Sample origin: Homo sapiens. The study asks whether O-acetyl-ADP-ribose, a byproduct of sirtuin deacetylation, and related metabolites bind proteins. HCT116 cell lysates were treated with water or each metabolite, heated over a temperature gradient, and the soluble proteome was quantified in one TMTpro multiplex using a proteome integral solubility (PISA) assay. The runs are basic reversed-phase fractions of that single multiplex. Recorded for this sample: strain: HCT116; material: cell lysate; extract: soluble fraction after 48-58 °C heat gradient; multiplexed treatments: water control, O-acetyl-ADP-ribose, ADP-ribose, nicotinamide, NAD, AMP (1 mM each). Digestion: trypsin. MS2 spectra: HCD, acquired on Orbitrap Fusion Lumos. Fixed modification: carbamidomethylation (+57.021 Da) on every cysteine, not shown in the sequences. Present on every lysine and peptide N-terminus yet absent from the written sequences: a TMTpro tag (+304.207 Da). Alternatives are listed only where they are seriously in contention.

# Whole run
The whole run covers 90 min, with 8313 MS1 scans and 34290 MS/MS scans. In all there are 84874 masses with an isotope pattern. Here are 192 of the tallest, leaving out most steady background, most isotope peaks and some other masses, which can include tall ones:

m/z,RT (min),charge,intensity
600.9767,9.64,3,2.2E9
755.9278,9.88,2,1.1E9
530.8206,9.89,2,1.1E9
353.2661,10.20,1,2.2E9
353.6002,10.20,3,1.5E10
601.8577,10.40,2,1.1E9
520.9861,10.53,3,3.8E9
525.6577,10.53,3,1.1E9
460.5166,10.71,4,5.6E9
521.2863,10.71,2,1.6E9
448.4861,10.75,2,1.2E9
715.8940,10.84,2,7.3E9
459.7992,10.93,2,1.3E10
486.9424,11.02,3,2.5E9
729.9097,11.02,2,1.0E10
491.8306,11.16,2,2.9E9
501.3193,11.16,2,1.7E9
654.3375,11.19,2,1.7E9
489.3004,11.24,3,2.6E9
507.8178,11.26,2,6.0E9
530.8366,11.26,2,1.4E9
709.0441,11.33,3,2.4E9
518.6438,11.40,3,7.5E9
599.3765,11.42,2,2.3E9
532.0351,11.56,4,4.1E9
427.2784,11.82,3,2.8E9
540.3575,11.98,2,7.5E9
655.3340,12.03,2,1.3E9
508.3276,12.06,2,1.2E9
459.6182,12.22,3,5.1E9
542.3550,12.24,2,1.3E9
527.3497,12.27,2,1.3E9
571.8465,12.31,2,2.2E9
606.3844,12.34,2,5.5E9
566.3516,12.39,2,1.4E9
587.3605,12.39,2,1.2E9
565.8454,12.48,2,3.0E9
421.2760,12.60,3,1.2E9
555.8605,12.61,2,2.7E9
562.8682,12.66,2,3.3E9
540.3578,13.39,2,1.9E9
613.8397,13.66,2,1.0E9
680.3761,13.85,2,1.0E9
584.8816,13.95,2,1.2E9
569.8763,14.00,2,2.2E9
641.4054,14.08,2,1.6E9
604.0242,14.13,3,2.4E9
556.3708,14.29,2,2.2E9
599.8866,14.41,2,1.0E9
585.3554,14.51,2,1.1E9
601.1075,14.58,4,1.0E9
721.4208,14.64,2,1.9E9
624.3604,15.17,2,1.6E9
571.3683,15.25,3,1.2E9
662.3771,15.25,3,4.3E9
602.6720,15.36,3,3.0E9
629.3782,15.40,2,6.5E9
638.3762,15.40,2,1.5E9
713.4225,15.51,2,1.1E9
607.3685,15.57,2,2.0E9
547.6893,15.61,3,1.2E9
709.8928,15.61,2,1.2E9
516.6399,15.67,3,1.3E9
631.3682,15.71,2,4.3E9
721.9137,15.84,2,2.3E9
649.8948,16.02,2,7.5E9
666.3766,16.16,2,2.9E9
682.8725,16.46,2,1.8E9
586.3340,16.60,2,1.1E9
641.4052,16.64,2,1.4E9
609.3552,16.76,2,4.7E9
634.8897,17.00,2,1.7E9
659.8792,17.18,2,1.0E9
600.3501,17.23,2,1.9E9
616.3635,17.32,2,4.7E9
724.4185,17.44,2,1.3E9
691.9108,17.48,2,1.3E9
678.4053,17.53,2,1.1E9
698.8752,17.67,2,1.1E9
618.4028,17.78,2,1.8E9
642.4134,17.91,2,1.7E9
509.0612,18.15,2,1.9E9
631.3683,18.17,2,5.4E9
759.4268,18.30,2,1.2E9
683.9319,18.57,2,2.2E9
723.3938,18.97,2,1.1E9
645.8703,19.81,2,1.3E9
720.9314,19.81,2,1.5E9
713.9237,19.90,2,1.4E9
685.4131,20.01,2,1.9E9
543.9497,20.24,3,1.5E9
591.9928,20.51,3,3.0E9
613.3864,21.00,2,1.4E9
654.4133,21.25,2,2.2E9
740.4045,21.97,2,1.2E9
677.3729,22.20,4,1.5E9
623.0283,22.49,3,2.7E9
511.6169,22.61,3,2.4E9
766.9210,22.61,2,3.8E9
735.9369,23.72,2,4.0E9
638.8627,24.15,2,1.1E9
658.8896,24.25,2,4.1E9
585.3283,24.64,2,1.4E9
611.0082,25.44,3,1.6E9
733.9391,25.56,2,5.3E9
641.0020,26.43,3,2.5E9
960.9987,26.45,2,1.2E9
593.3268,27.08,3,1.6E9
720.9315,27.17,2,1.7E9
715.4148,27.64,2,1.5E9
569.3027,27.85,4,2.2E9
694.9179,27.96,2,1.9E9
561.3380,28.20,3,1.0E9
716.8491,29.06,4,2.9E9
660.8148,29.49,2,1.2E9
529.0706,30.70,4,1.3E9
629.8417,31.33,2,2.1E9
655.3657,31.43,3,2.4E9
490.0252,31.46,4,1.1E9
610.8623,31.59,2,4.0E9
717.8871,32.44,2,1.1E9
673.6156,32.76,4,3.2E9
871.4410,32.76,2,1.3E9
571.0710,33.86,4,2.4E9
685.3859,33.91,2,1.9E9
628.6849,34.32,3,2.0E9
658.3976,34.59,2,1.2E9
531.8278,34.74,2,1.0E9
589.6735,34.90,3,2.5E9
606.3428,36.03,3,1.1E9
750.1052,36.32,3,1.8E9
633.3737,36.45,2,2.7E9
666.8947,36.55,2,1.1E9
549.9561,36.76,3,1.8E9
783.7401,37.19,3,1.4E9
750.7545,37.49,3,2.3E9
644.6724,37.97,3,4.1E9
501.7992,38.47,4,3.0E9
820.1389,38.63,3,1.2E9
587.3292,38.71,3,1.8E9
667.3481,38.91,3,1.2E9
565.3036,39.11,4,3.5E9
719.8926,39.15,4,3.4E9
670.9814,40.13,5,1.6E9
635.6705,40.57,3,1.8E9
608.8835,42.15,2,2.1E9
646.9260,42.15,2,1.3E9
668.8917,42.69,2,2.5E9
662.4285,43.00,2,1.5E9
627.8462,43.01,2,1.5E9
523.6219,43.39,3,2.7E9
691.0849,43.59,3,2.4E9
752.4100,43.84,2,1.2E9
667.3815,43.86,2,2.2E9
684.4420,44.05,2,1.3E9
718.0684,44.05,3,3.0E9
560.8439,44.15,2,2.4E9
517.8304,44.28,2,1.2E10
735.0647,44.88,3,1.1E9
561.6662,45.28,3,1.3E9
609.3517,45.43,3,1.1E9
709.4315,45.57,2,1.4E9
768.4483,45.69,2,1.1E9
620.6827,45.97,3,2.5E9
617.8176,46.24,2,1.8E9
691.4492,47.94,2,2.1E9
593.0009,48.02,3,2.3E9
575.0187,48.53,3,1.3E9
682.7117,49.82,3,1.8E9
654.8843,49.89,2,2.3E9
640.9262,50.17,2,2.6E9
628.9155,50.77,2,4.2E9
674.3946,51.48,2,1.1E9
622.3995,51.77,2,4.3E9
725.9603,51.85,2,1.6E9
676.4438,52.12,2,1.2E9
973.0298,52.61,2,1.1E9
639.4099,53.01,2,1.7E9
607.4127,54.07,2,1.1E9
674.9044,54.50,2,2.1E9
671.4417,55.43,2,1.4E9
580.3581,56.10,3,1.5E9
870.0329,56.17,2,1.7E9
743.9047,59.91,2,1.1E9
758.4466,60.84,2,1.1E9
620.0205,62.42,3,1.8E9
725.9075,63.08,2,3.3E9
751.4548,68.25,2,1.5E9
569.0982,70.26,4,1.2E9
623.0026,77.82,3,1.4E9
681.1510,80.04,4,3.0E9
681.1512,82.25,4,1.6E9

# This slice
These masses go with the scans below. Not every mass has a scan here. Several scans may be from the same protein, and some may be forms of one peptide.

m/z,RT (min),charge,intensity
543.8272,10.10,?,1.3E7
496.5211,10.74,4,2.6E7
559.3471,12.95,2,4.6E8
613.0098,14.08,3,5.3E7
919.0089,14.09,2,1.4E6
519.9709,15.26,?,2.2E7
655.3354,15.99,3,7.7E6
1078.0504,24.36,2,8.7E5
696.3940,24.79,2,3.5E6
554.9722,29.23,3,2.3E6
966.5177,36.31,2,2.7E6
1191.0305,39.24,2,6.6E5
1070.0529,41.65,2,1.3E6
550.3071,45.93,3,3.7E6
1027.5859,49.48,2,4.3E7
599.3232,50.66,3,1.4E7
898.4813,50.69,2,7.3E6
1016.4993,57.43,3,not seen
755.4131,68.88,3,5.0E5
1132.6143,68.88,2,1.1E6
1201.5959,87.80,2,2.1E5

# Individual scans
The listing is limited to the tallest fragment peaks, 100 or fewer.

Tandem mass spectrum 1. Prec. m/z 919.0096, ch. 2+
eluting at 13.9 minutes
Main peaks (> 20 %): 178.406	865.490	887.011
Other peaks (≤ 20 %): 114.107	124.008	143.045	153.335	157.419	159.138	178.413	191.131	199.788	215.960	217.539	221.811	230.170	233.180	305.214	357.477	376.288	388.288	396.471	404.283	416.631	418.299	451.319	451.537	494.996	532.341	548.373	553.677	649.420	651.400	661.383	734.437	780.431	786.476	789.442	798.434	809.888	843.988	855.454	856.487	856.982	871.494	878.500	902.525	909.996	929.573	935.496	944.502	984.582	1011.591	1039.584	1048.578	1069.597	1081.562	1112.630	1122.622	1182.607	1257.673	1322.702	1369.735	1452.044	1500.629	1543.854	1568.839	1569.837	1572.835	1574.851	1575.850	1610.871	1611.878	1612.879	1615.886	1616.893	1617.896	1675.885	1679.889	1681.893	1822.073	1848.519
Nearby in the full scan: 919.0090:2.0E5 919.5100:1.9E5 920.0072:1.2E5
Best match: VQEQLHM(ox)AEK (confidence 0.99)
From: Leucine zipper transcription factor-like protein 1 (LZTFL1, Q9NQ48)
Annotation:
ion	m/z
y(1)	451.32
y(3)	651.40
y(4)	798.43
y(5)	935.50
y(6)	1048.58
b(1)	404.28
b(2)	532.34
b(3)	661.38
b(4)	789.44
b(5)	902.53
b(6)	1039.58
y(4)-CH4SO	734.44
y(4)-H2O	780.43
y(5)-CH4SO	871.49
y(6)-CH4SO	984.58
y(7)-CH4SO	1112.63
y(9)-CH4SO	1369.74
b(7)-CH4SO	1122.62
b(9)-CH4SO	1322.70
a(1)	376.29
a(6)	1011.59
precursor-CH4SO++	887.01
precursor-H2O++	910.00
cleaved tag	305.21

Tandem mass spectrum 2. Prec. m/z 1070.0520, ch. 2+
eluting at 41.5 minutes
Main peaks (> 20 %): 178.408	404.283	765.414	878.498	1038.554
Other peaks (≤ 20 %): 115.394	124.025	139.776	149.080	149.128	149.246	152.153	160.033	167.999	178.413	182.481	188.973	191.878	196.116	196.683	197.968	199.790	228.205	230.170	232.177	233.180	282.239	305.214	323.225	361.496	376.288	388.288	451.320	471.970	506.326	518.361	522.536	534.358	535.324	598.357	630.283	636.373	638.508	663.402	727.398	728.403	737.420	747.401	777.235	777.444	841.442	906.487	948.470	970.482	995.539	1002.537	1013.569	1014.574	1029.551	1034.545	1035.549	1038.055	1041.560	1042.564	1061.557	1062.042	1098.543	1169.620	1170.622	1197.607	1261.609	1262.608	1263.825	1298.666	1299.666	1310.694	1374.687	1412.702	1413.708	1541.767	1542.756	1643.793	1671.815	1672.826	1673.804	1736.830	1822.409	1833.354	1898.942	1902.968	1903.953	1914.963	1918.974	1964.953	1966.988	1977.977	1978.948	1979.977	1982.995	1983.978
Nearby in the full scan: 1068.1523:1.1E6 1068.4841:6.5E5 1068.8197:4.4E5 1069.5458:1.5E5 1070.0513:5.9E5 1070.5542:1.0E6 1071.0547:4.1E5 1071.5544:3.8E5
Best match: VMTELYQENEM(ox)K (confidence 0.99)
From: Melanoma inhibitory activity protein 2 (MIA2, Q96PC5) (or a close relative)
Annotation:
ion	m/z
y(1)	451.32
y(2)	598.36
y(3)	727.40
y(4)	841.44
y(5)	970.48
y(6)	1098.54
y(7)	1261.61
y(8)	1374.69
b(1)	404.28
b(2)	535.32
b(3)	636.37
b(4)	765.41
b(5)	878.50
b(6)	1041.56
b(7)	1169.62
b(8)	1298.67
b(9)	1412.70
y(2)-CH4SO	534.36
y(3)-CH4SO	663.40
y(4)-CH4SO	777.44
y(5)-CH4SO	906.49
y(6)-CH4SO	1034.55
y(7)-CH4SO	1197.61
y(8)-CH4SO	1310.69
y(11)-CH4SO	1671.82
b(4)-H2O	747.40
a(1)	376.29
a(4)	737.42
a(6)	1013.57
precursor-CH4SO++	1038.06
cleaved tag	305.21
a(6) M+1	1014.57
y(6)-CH4SO M+1	1035.55
b(6) M+1	1042.56
b(7) M+1	1170.62
y(7) M+1	1262.61

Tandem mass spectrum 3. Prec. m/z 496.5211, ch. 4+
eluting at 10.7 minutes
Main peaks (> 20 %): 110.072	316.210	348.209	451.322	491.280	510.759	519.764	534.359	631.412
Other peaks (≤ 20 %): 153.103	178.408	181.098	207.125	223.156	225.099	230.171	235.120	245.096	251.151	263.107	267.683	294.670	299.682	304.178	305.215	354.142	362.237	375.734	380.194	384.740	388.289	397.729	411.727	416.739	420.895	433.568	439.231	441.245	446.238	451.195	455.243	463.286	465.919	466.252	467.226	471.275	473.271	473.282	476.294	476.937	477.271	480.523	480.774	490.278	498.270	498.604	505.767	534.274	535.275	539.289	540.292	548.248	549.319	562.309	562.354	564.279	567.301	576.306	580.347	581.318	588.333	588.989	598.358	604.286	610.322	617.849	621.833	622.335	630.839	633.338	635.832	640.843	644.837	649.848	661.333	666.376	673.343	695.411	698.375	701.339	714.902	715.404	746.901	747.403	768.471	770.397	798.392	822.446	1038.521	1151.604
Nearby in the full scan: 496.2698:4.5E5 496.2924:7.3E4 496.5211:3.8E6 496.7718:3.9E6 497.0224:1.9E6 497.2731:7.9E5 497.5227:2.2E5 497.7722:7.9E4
Best match: GEPPHSELHPM(ox)K (confidence 0.99)
From: Serine/threonine-protein kinase 24 (STK24, Q9Y6E0)
Annotation:
ion	m/z
y(1)	451.32
y(2)	598.36
y(2)++	299.68
y(3)	695.41
y(3)++	348.21
y(4)++	416.74
y(5)++	473.28
y(7)++	581.32
y(8)++	649.85
y(8)+++	433.57
y(9)++	698.38
y(9)+++	465.92
y(10)++	746.90
y(10)+++	498.27
b(1)	362.24
b(2)	491.28
b(3)	588.33
b(5)	822.45
b(5)++	411.73
b(6)++	455.24
b(7)	1038.52
b(7)++	519.76
b(8)	1151.60
b(8)++	576.31
b(9)++	644.84
y(2)-CH4SO	534.36
y(2)-H2O	580.35
y(2)-CH4SO++	267.68
y(3)-CH4SO	631.41
y(3)-CH4SO++	316.21
y(4)-CH4SO	768.47
y(4)-CH4SO++	384.74
y(7)-CH4SO++	549.32
y(8)-CH4SO++	617.85
y(8)-H2O++	640.84
y(9)-CH4SO++	666.38
y(10)-CH4SO++	714.90
b(2)-H2O	473.27
b(6)-H2O++	446.24
b(7)-H2O++	510.76
b(8)-H2O++	567.30
b(9)-H2O++	635.83
a(2)	463.29
precursor-CH4SO++++	480.52
internal PH-CO	207.13
internal LH-CO	223.16
internal HS	225.10
internal PH	235.12
internal PM(ox)	245.10
internal LH	251.15
internal HSE	354.14
internal ELH	380.19
internal PHSE	451.20
internal HSEL	467.23
internal PPHSE	548.25
internal PHSEL	564.28
internal PPHSEL	661.33
internal PHSELH	701.34
imm H	110.07
cleaved tag	305.22
y(9)+++ M+1	466.25
precursor-CH4SO++++ M+1	480.77
y(10)+++ M+1	498.60
y(10)-CH4SO++ M+1	715.40
y(10)++ M+1	747.40

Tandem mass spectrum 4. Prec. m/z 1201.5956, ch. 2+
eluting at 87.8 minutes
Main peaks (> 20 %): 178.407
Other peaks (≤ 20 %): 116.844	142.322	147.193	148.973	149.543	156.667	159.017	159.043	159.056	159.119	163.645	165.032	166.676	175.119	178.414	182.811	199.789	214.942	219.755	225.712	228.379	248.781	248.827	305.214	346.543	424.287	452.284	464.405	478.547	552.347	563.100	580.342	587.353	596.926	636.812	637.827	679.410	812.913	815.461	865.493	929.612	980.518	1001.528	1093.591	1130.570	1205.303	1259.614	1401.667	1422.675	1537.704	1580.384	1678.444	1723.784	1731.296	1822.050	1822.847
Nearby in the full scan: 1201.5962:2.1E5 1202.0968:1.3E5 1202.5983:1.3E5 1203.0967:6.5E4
Best match: FQVWDYEEGEVEALLDR (confidence 0.99)
From: 5-hydroxymethyl-dUMP N-hydrolase (DNPH1, O43598)
Annotation:
ion	m/z
y(1)	175.12
y(5)	587.35
y(7)	815.46
y(9)	1001.53
y(10)	1130.57
y(11)	1259.61
y(12)	1422.68
y(13)	1537.70
y(14)	1723.78
y(15)	1822.85
b(1)	452.28
b(2)	580.34
b(3)	679.41
b(4)	865.49
b(5)	980.52
b(8)	1401.67
a(1)	424.29
a(2)	552.35
cleaved tag	305.21

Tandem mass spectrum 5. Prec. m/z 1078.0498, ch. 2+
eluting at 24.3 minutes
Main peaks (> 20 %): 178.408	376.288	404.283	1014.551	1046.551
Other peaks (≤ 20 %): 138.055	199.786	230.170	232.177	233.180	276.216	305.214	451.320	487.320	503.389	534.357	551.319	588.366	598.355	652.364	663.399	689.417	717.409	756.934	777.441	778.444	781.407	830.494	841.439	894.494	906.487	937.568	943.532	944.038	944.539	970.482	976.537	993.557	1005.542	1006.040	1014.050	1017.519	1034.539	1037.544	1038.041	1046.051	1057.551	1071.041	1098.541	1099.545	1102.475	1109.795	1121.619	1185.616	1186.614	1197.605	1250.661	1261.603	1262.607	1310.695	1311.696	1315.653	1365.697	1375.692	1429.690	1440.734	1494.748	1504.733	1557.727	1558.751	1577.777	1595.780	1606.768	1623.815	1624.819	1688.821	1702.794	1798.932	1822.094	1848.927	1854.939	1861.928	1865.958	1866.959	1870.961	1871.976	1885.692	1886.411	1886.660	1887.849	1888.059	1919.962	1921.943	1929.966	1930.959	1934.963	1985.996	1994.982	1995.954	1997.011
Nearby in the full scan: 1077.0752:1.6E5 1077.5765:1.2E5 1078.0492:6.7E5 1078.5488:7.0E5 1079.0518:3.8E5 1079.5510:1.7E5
Relative to scan 2, this peptide measures about 16.00 Da heavier. Recurring here: that scan's b(1), y(1), y(2), y(4), y(5), y(6) and y(7). Shifted by that mass: scan 2's b(2) to 551.32, b(3) to 652.36, b(4) to 781.41, b(5) to 894.49, b(6) to 1057.55.
Best match: VM(ox)TELYQENEM(ox)K (confidence 0.99)
From: Melanoma inhibitory activity protein 2 (MIA2, Q96PC5) (or a close relative)
Annotation:
ion	m/z
y(1)	451.32
y(2)	598.36
y(4)	841.44
y(5)	970.48
y(6)	1098.54
y(7)	1261.60
b(1)	404.28
b(2)	551.32
b(3)	652.36
b(4)	781.41
b(5)	894.49
b(6)	1057.55
b(7)	1185.62
b(10)	1557.73
y(2)-CH4SO	534.36
y(3)-CH4SO	663.40
y(4)-CH4SO	777.44
y(5)-CH4SO	906.49
y(6)-CH4SO	1034.54
y(7)-CH4SO	1197.61
y(8)-CH4SO	1310.70
b(2)-CH4SO	487.32
b(3)-CH4SO	588.37
b(4)-CH4SO	717.41
b(5)-CH4SO	830.49
b(6)-CH4SO	993.56
b(7)-CH4SO	1121.62
b(8)-CH4SO	1250.66
a(1)	376.29
precursor-CH4SO++	1046.05
cleaved tag	305.21
y(8)-CH4SO M+1	1311.70

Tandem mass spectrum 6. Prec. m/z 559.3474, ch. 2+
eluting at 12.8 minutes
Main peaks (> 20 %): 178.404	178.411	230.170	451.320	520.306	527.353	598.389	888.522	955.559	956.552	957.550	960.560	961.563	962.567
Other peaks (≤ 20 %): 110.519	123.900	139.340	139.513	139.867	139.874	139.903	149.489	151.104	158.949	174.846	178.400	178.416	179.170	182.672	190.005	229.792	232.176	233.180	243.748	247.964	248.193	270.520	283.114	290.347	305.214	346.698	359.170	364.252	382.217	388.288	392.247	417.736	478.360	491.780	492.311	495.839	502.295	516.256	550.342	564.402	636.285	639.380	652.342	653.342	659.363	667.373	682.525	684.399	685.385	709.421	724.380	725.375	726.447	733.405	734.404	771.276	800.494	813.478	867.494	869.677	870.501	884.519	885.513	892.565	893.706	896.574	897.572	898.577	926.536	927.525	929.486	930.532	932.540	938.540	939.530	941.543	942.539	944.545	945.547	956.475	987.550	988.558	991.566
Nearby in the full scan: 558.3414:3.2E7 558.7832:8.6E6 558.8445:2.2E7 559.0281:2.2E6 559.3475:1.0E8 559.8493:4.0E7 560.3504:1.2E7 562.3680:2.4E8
Best match: none found

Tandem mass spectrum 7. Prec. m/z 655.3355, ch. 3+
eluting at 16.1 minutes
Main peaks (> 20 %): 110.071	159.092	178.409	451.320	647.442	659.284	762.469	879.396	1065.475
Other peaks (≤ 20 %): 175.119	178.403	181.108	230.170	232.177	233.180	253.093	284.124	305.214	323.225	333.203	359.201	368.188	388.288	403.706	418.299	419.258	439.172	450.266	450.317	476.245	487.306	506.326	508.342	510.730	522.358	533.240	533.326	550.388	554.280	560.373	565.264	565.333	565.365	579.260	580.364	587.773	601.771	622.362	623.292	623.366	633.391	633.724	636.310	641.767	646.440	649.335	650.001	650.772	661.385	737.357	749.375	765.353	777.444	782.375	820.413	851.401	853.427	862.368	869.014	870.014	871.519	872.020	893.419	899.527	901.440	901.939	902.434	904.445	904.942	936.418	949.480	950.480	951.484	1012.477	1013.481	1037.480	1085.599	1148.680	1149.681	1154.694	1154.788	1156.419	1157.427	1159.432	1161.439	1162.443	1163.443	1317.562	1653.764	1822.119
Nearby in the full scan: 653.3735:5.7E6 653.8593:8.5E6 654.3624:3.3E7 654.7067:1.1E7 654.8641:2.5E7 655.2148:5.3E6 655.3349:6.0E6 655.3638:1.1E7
Best match: NCGENWHDPVK (confidence 0.99)
From: E3 ubiquitin-protein ligase ARIH1 (ARIH1, Q9Y4X5)
Annotation:
ion	m/z
y(1)	451.32
y(2)	550.39
y(3)	647.44
y(4)	762.47
y(5)	899.53
y(5)++	450.27
y(6)	1085.60
b(1)	419.26
b(3)	636.31
b(4)	765.35
b(5)	879.40
b(6)	1065.48
b(7)++	601.77
b(8)	1317.56
b(8)++	659.28
b(5)-NH3	862.37
b(8)-NH3++	650.77
a(4)	737.36
a(5)	851.40
a(6)	1037.48
precursor-H2O+++	649.34
internal HD	253.09
internal WHD	439.17
imm H	110.07
imm W	159.09
cleaved tag	305.21

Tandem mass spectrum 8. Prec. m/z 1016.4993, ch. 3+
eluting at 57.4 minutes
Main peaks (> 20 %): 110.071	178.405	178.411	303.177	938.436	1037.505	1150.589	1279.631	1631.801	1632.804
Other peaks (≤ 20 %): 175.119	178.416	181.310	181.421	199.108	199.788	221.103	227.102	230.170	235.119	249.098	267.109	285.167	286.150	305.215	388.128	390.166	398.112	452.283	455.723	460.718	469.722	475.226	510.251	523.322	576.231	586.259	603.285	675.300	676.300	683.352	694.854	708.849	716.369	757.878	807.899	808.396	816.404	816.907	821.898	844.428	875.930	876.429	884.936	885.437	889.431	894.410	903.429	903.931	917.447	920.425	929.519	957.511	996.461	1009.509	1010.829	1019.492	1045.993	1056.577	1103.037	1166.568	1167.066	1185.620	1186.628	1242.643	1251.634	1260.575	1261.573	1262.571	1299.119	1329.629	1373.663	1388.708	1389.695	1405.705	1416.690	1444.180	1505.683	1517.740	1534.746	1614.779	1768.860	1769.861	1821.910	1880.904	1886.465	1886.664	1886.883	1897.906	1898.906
Best match: FACN(-nh3)GTVIEHPEYGEVIQLQGDQR (confidence 0.70); else another sequence or form (confidence 0.30)
From: Eukaryotic translation initiation factor 1 (EIF1, P41567) (or a close relative), if the peptide is right
Annotation:
ion	m/z
y(1)	175.12
y(2)	303.18
y(4)	475.23
y(5)	603.29
y(6)	716.37
y(7)	844.43
y(8)	957.51
y(9)	1056.58
y(10)	1185.62
y(11)	1242.64
y(12)	1405.71
y(13)	1534.75
y(14)	1631.80
y(14)++	816.40
y(15)	1768.86
y(15)++	884.94
y(16)	1897.91
b(1)	452.28
b(2)	523.32
b(3)	683.35
b(6)	938.44
b(7)	1037.51
b(8)	1150.59
b(9)	1279.63
b(10)	1416.69
b(10)++	708.85
b(12)++	821.90
b(13)++	903.43
b(15)++	996.46
b(16)++	1045.99
b(18)++	1166.57
y(2)-H2O	285.17
y(2)-NH3	286.15
y(5)-NH3	586.26
y(14)-NH3	1614.78
y(14)-NH3++	807.90
y(15)-H2O++	875.93
y(15)-NH3++	876.43
b(6)-H2O	920.43
b(7)-H2O	1019.49
a(7)	1009.51
a(9)	1251.63
precursor-NH3+++	1010.83
internal PE-CO	199.11
internal PE	227.10
internal HP	235.12
internal EH-H2O	249.10
internal EH	267.11
internal PEY	390.17
internal PEYGE	576.23
internal PEYGEV	675.30
imm H	110.07
cleaved tag	305.22
y(14)-NH3++ M+1	808.40
y(14)++ M+1	816.91
y(15)++ M+1	885.44
b(13)++ M+1	903.93
b(18)++ M+1	1167.07
y(10) M+1	1186.63
y(14) M+1	1632.80
y(15) M+1	1769.86
y(16) M+1	1898.91

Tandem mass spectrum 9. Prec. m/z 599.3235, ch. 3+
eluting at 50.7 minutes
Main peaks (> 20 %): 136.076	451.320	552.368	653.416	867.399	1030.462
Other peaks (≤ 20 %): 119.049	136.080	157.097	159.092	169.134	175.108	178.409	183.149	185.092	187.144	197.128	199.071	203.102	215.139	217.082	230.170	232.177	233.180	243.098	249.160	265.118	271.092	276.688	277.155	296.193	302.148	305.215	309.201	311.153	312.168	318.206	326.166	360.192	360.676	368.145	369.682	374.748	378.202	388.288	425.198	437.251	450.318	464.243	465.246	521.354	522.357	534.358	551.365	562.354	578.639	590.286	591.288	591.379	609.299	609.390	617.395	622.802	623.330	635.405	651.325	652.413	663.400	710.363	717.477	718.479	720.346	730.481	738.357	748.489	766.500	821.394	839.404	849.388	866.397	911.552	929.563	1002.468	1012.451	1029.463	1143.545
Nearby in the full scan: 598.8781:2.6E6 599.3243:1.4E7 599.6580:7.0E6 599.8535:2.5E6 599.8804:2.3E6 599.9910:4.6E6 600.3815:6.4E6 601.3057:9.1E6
Best match: CWSEYLTTK (confidence 0.99)
From: E3 ubiquitin-protein ligase ARIH1 (ARIH1, Q9Y4X5)
Annotation:
ion	m/z
y(1)	451.32
y(2)	552.37
y(2)++	276.69
y(3)	653.42
y(4)	766.50
y(5)	929.56
b(1)	465.25
b(2)	651.33
b(3)	738.36
b(4)	867.40
b(5)	1030.46
b(6)	1143.55
y(2)-H2O	534.36
y(3)-H2O	635.41
y(3)-H2O++	318.21
y(4)-H2O	748.49
y(4)-H2O++	374.75
y(5)-H2O	911.55
b(3)-H2O	720.35
b(4)-H2O	849.39
b(5)-H2O	1012.45
a(1)	437.25
a(2)	623.33
a(3)	710.36
a(4)	839.40
a(5)	1002.47
internal TT-CO	175.11
internal TT-H2O	185.09
internal LT-CO	187.14
internal LT-H2O	197.13
internal SE-H2O	199.07
internal TT	203.10
internal LT	215.14
internal SE	217.08
internal YL-CO	249.16
internal YL	277.16
internal YLT-H2O	360.19
internal YLT	378.20
imm Y	136.08
imm W	159.09
cleaved tag	305.22

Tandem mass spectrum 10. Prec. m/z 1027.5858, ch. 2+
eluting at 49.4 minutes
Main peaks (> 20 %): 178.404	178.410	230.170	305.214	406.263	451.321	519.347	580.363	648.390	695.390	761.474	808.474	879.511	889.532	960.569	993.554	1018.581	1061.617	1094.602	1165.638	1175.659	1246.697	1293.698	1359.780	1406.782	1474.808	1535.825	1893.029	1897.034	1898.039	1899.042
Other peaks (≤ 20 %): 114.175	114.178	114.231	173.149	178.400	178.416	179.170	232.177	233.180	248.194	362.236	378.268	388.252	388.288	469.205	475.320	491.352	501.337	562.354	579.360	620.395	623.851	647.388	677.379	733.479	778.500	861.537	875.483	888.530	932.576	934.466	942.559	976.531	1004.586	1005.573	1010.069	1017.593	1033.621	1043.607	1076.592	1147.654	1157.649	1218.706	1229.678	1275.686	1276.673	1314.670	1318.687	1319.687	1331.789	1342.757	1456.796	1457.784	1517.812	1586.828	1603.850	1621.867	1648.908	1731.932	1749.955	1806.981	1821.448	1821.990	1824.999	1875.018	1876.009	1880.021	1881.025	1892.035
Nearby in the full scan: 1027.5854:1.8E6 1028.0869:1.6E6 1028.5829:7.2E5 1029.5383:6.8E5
Best match: TIEIQATNALDEK (confidence 0.99)
From: Leucine zipper transcription factor-like protein 1 (LZTFL1, Q9NQ48)
Annotation:
ion	m/z
y(1)	451.32
y(2)	580.36
y(3)	695.39
y(4)	808.47
y(5)	879.51
y(6)	993.55
y(7)	1094.60
y(8)	1165.64
y(9)	1293.70
y(10)	1406.78
y(11)	1535.83
y(12)	1648.91
b(1)	406.26
b(2)	519.35
b(3)	648.39
b(4)	761.47
b(5)	889.53
b(6)	960.57
b(7)	1061.62
b(8)	1175.66
b(9)	1246.70
b(10)	1359.78
b(11)	1474.81
b(12)	1603.85
y(2)-H2O	562.35
y(3)-H2O	677.38
y(6)-NH3	976.53
y(7)-H2O	1076.59
y(9)-H2O	1275.69
y(9)-NH3	1276.67
y(11)-H2O	1517.81
b(2)-H2O	501.34
b(6)-H2O	942.56
b(7)-H2O	1043.61
b(8)-H2O	1157.65
b(9)-NH3	1229.68
b(10)-NH3	1342.76
b(11)-H2O	1456.80
b(11)-NH3	1457.78
b(12)-NH3	1586.83
a(1)	378.27
a(2)	491.35
a(3)	620.40
a(4)	733.48
a(5)	861.54
a(6)	932.58
a(7)	1033.62
a(9)	1218.71
a(10)	1331.79
precursor-H2O++	1018.58
cleaved tag	305.21

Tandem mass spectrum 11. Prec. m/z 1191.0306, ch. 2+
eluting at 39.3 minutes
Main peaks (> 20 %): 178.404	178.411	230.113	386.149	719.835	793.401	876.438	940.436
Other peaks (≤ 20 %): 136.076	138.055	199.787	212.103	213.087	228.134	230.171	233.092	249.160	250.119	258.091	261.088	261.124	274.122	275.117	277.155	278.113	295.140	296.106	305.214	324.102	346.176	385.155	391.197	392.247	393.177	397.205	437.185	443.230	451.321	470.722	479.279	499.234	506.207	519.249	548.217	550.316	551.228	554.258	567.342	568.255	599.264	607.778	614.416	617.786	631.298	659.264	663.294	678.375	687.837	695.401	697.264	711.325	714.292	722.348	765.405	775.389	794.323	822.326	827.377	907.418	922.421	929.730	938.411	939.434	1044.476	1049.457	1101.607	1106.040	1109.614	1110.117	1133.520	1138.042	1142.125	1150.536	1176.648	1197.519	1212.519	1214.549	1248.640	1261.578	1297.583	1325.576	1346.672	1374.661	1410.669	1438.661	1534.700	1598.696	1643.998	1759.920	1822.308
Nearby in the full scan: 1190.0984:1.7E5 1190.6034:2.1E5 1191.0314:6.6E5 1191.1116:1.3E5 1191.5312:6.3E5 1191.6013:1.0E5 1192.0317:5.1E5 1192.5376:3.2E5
Best match: SSAQDM(ox)PCQICYLNYPN (confidence 0.99)
From: E3 ubiquitin-protein ligase ARIH1 (ARIH1, Q9Y4X5)
Annotation:
ion	m/z
y(2)	230.11
y(3)	393.18
b(1)	392.25
b(2)	479.28
b(3)	550.32
b(4)	678.38
b(5)	793.40
b(6)	940.44
b(8)	1197.52
b(9)	1325.58
b(10)	1438.66
b(11)	1598.70
y(2)-H2O	212.10
y(2)-NH3	213.09
b(5)-H2O	775.39
b(6)-CH4SO	876.44
b(6)-H2O	922.42
b(8)-CH4SO	1133.52
b(9)-CH4SO	1261.58
b(10)-CH4SO	1374.66
b(11)-CH4SO	1534.70
a(5)	765.41
a(9)	1297.58
a(10)	1410.67
internal PCQ	386.15
internal YLN	391.20
internal ICY	437.19
internal PCQI	499.23
internal CYLN	551.23
internal YLNY	554.26
internal PCQIC	659.26
internal PCQICY	822.33
imm Y	136.08
cleaved tag	305.21

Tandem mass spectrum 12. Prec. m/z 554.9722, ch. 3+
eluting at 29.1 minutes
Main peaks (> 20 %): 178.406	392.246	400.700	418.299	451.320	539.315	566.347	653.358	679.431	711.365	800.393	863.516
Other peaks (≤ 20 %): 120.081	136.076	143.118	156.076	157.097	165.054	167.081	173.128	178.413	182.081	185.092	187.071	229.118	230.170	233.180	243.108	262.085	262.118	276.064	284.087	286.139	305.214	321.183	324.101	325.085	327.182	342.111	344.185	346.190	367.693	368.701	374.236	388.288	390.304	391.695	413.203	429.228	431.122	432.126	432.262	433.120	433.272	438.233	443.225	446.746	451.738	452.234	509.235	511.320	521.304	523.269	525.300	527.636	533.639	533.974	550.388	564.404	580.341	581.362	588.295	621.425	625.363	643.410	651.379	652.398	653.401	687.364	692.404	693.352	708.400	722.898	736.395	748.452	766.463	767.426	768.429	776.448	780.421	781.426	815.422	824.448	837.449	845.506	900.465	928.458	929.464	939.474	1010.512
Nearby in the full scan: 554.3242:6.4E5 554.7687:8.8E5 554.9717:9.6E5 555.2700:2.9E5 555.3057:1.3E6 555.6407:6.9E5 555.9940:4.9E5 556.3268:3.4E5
Best match: SFNM(ox)PSLDK (confidence 0.99)
From: Melanoma inhibitory activity protein 2 (MIA2, Q96PC5) (or a close relative)
Annotation:
ion	m/z
y(1)	451.32
y(2)	566.35
y(3)	679.43
y(4)	766.46
y(5)	863.52
y(5)++	432.26
b(1)	392.25
b(2)	539.32
b(3)	653.36
b(4)	800.39
y(4)-H2O	748.45
y(5)-H2O	845.51
b(2)-H2O	521.30
b(4)-CH4SO	736.40
a(2)	511.32
a(3)	625.36
precursor-CH4SO+++	533.64
internal PS-CO	157.10
internal PS-H2O	167.08
internal PS	185.09
internal LD	229.12
internal NM(ox)	262.09
internal FN	262.12
internal PSLD	413.20
imm F	120.08
cleaved tag	305.21
precursor-CH4SO+++ M+1	533.97

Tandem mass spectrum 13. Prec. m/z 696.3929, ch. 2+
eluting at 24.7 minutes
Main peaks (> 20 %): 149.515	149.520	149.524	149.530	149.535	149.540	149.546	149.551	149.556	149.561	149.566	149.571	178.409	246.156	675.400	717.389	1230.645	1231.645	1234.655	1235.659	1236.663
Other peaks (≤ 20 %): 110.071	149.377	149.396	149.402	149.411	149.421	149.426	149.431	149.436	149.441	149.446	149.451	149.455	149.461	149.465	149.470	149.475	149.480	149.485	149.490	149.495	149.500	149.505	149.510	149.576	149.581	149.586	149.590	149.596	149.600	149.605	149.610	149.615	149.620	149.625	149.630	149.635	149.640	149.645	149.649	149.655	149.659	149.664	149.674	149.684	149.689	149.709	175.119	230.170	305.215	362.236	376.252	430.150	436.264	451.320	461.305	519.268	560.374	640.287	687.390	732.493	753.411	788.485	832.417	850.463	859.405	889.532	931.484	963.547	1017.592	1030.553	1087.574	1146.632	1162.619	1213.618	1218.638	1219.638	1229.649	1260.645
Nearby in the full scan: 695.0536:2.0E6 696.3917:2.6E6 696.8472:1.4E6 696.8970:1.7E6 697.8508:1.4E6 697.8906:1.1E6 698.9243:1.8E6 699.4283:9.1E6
Best match: GVVDLTQEAR (confidence 0.90)
From: Trinucleotide repeat-containing gene 18 protein (TNRC18, O15417)
Annotation:
ion	m/z
y(1)	175.12
y(2)	246.16
y(6)	717.39
y(7)	832.42
y(8)	931.48
y(9)	1030.55
b(1)	362.24
b(2)	461.31
b(3)	560.37
b(4)	675.40
b(5)	788.49
b(6)	889.53
b(7)	1017.59
b(8)	1146.63
precursor-H2O++	687.39
cleaved tag	305.22

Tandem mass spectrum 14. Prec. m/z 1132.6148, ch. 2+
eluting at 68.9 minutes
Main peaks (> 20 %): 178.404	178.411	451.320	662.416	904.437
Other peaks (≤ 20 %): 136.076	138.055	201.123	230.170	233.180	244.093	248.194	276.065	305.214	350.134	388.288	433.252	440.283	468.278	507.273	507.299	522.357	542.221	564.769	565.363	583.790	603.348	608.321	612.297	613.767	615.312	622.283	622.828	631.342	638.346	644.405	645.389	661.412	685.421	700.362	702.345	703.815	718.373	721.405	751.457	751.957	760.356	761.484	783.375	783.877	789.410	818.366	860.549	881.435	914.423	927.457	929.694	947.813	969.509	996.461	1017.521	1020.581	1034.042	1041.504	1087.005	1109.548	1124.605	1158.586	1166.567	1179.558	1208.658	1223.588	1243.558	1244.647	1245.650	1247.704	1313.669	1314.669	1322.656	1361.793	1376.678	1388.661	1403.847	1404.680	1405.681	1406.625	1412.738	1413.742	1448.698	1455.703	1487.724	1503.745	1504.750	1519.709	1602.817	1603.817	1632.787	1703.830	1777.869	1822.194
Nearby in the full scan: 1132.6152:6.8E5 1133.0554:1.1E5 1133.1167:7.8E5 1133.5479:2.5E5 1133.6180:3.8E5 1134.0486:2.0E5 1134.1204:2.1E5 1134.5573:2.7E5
Best match: YYSADINLCVVPNK (confidence 0.99)
From: Alpha- and gamma-adaptin-binding protein p34 (AAGAB, Q6PD74)
Annotation:
ion	m/z
y(1)	451.32
y(2)	565.36
y(3)	662.42
y(4)	761.48
y(5)	860.55
y(6)	1020.58
y(8)	1247.70
b(1)	468.28
b(2)	631.34
b(3)	718.37
b(4)	789.41
b(5)	904.44
b(6)	1017.52
b(8)	1244.65
b(9)	1404.68
b(10)	1503.75
b(11)	1602.82
y(3)-H2O	644.41
y(3)-NH3	645.39
b(3)-H2O	700.36
a(1)	440.28
a(2)	603.35
a(9)	1376.68
imm Y	136.08
cleaved tag	305.21
b(8) M+1	1245.65
b(9) M+1	1405.68

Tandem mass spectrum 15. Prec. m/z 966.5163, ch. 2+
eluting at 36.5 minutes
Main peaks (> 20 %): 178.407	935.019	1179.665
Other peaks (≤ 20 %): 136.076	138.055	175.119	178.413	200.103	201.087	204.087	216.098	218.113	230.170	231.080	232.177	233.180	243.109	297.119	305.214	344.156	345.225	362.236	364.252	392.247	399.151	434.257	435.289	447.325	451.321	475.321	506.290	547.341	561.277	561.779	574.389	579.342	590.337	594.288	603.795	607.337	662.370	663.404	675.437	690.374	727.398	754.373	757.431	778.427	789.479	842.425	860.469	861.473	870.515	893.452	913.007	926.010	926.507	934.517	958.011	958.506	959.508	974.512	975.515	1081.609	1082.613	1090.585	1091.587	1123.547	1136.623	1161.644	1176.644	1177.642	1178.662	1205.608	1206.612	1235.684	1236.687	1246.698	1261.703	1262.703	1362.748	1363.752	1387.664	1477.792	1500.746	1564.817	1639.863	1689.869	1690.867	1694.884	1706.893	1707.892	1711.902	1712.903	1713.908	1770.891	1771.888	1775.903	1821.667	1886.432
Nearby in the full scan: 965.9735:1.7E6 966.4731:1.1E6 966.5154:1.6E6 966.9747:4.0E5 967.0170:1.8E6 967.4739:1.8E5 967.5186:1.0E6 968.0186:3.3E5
Best match: SNTM(ox)PPNLGNAGLLGR (confidence 0.90)
From: SH3KBP1-binding protein 1 (SHKBP1, Q8TBC3)
Annotation:
ion	m/z
y(1)	175.12
y(3)	345.23
y(8)	757.43
y(9)	870.52
y(11)	1081.61
y(12)	1178.66
b(1)	392.25
b(2)	506.29
b(3)	607.34
b(4)	754.37
y(12)-NH3	1161.64
y(13)-CH4SO	1261.70
y(14)-CH4SO	1362.75
b(4)-CH4SO	690.37
a(1)	364.25
a(3)	579.34
precursor-CH4SO++	934.52
precursor-NH3++	958.01
cleaved tag	305.21
precursor-NH3++ M+1	958.51
y(13)-CH4SO M+1	1262.70

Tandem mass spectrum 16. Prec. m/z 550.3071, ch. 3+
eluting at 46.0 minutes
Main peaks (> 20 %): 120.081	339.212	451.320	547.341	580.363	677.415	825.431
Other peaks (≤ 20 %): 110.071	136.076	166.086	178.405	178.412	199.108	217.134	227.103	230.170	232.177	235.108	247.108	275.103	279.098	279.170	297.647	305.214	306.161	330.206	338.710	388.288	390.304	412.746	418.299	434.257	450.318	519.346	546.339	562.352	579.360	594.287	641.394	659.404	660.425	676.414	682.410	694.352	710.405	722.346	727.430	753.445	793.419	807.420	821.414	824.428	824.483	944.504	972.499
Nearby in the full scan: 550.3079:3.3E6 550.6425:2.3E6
Best match: LEYDFPEK (confidence 0.99)
From: 3-phosphoinositide-dependent protein kinase 1 (PDPK1, O15530) (or a close relative)
Annotation:
ion	m/z
y(1)	451.32
y(2)	580.36
y(3)	677.42
y(3)++	339.21
y(4)	824.48
y(4)++	412.75
b(1)	418.30
b(2)	547.34
b(3)	710.41
b(4)	825.43
b(5)	972.50
y(2)-H2O	562.35
y(3)-H2O	659.40
y(3)-H2O++	330.21
b(4)-H2O	807.42
a(1)	390.30
a(2)	519.35
a(3)	682.41
a(5)	944.50
internal PE-CO	199.11
internal PE	227.10
internal YD	279.10
imm F	120.08
imm Y	136.08
cleaved tag	305.21

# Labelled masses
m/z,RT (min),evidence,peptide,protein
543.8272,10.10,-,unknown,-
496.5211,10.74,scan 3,GEPPHSELHPM(ox)K,STK24
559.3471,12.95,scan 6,unknown,-
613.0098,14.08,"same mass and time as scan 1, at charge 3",VQEQLHM(ox)AEK,LZTFL1
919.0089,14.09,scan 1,VQEQLHM(ox)AEK,LZTFL1
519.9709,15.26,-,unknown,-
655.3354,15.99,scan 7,NCGENWHDPVK,ARIH1
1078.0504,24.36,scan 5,VM(ox)TELYQENEM(ox)K,MIA2 (or a close relative)
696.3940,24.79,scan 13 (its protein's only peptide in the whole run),GVVDLTQEAR,TNRC18 (rests on one peptide)
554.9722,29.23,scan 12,SFNM(ox)PSLDK,MIA2 (or a close relative)
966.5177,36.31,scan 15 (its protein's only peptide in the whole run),SNTM(ox)PPNLGNAGLLGR,SHKBP1 (rests on one peptide)
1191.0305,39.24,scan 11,SSAQDM(ox)PCQICYLNYPN,ARIH1
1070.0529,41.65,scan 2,VMTELYQENEM(ox)K,MIA2 (or a close relative)
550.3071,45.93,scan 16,LEYDFPEK,PDPK1 (or a close relative)
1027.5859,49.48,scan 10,TIEIQATNALDEK,LZTFL1
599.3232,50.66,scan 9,CWSEYLTTK,ARIH1
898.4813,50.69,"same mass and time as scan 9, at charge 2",CWSEYLTTK,ARIH1
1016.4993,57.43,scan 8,FACN(-nh3)GTVIEHPEYGEVIQLQGDQR (uncertain),"EIF1 (or a close relative), if the peptide is right"
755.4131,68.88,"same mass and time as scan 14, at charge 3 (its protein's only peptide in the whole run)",YYSADINLCVVPNK,AAGAB (rests on one peptide)
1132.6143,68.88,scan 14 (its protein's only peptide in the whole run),YYSADINLCVVPNK,AAGAB (rests on one peptide)
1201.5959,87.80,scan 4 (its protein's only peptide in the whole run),FQVWDYEEGEVEALLDR,DNPH1 (rests on one peptide)

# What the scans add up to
- Scans 1 and 10: 2 peptides of Leucine zipper transcription factor-like protein 1 (LZTFL1, Q9NQ48). These scans cover residues 170-182 and 250-259 of its 299 residues.
- Scans 2, 5 and 12: 2 peptides of Melanoma inhibitory activity protein 2 (MIA2, Q96PC5). These scans cover residues 992-1003 and 1250-1258 of its 1412 residues. Each could also come from a close relative.
- Scans 7, 9 and 11: 3 peptides of E3 ubiquitin-protein ligase ARIH1 (ARIH1, Q9Y4X5). These scans cover residues 179-195, 211-219 and 306-316 of its 557 residues.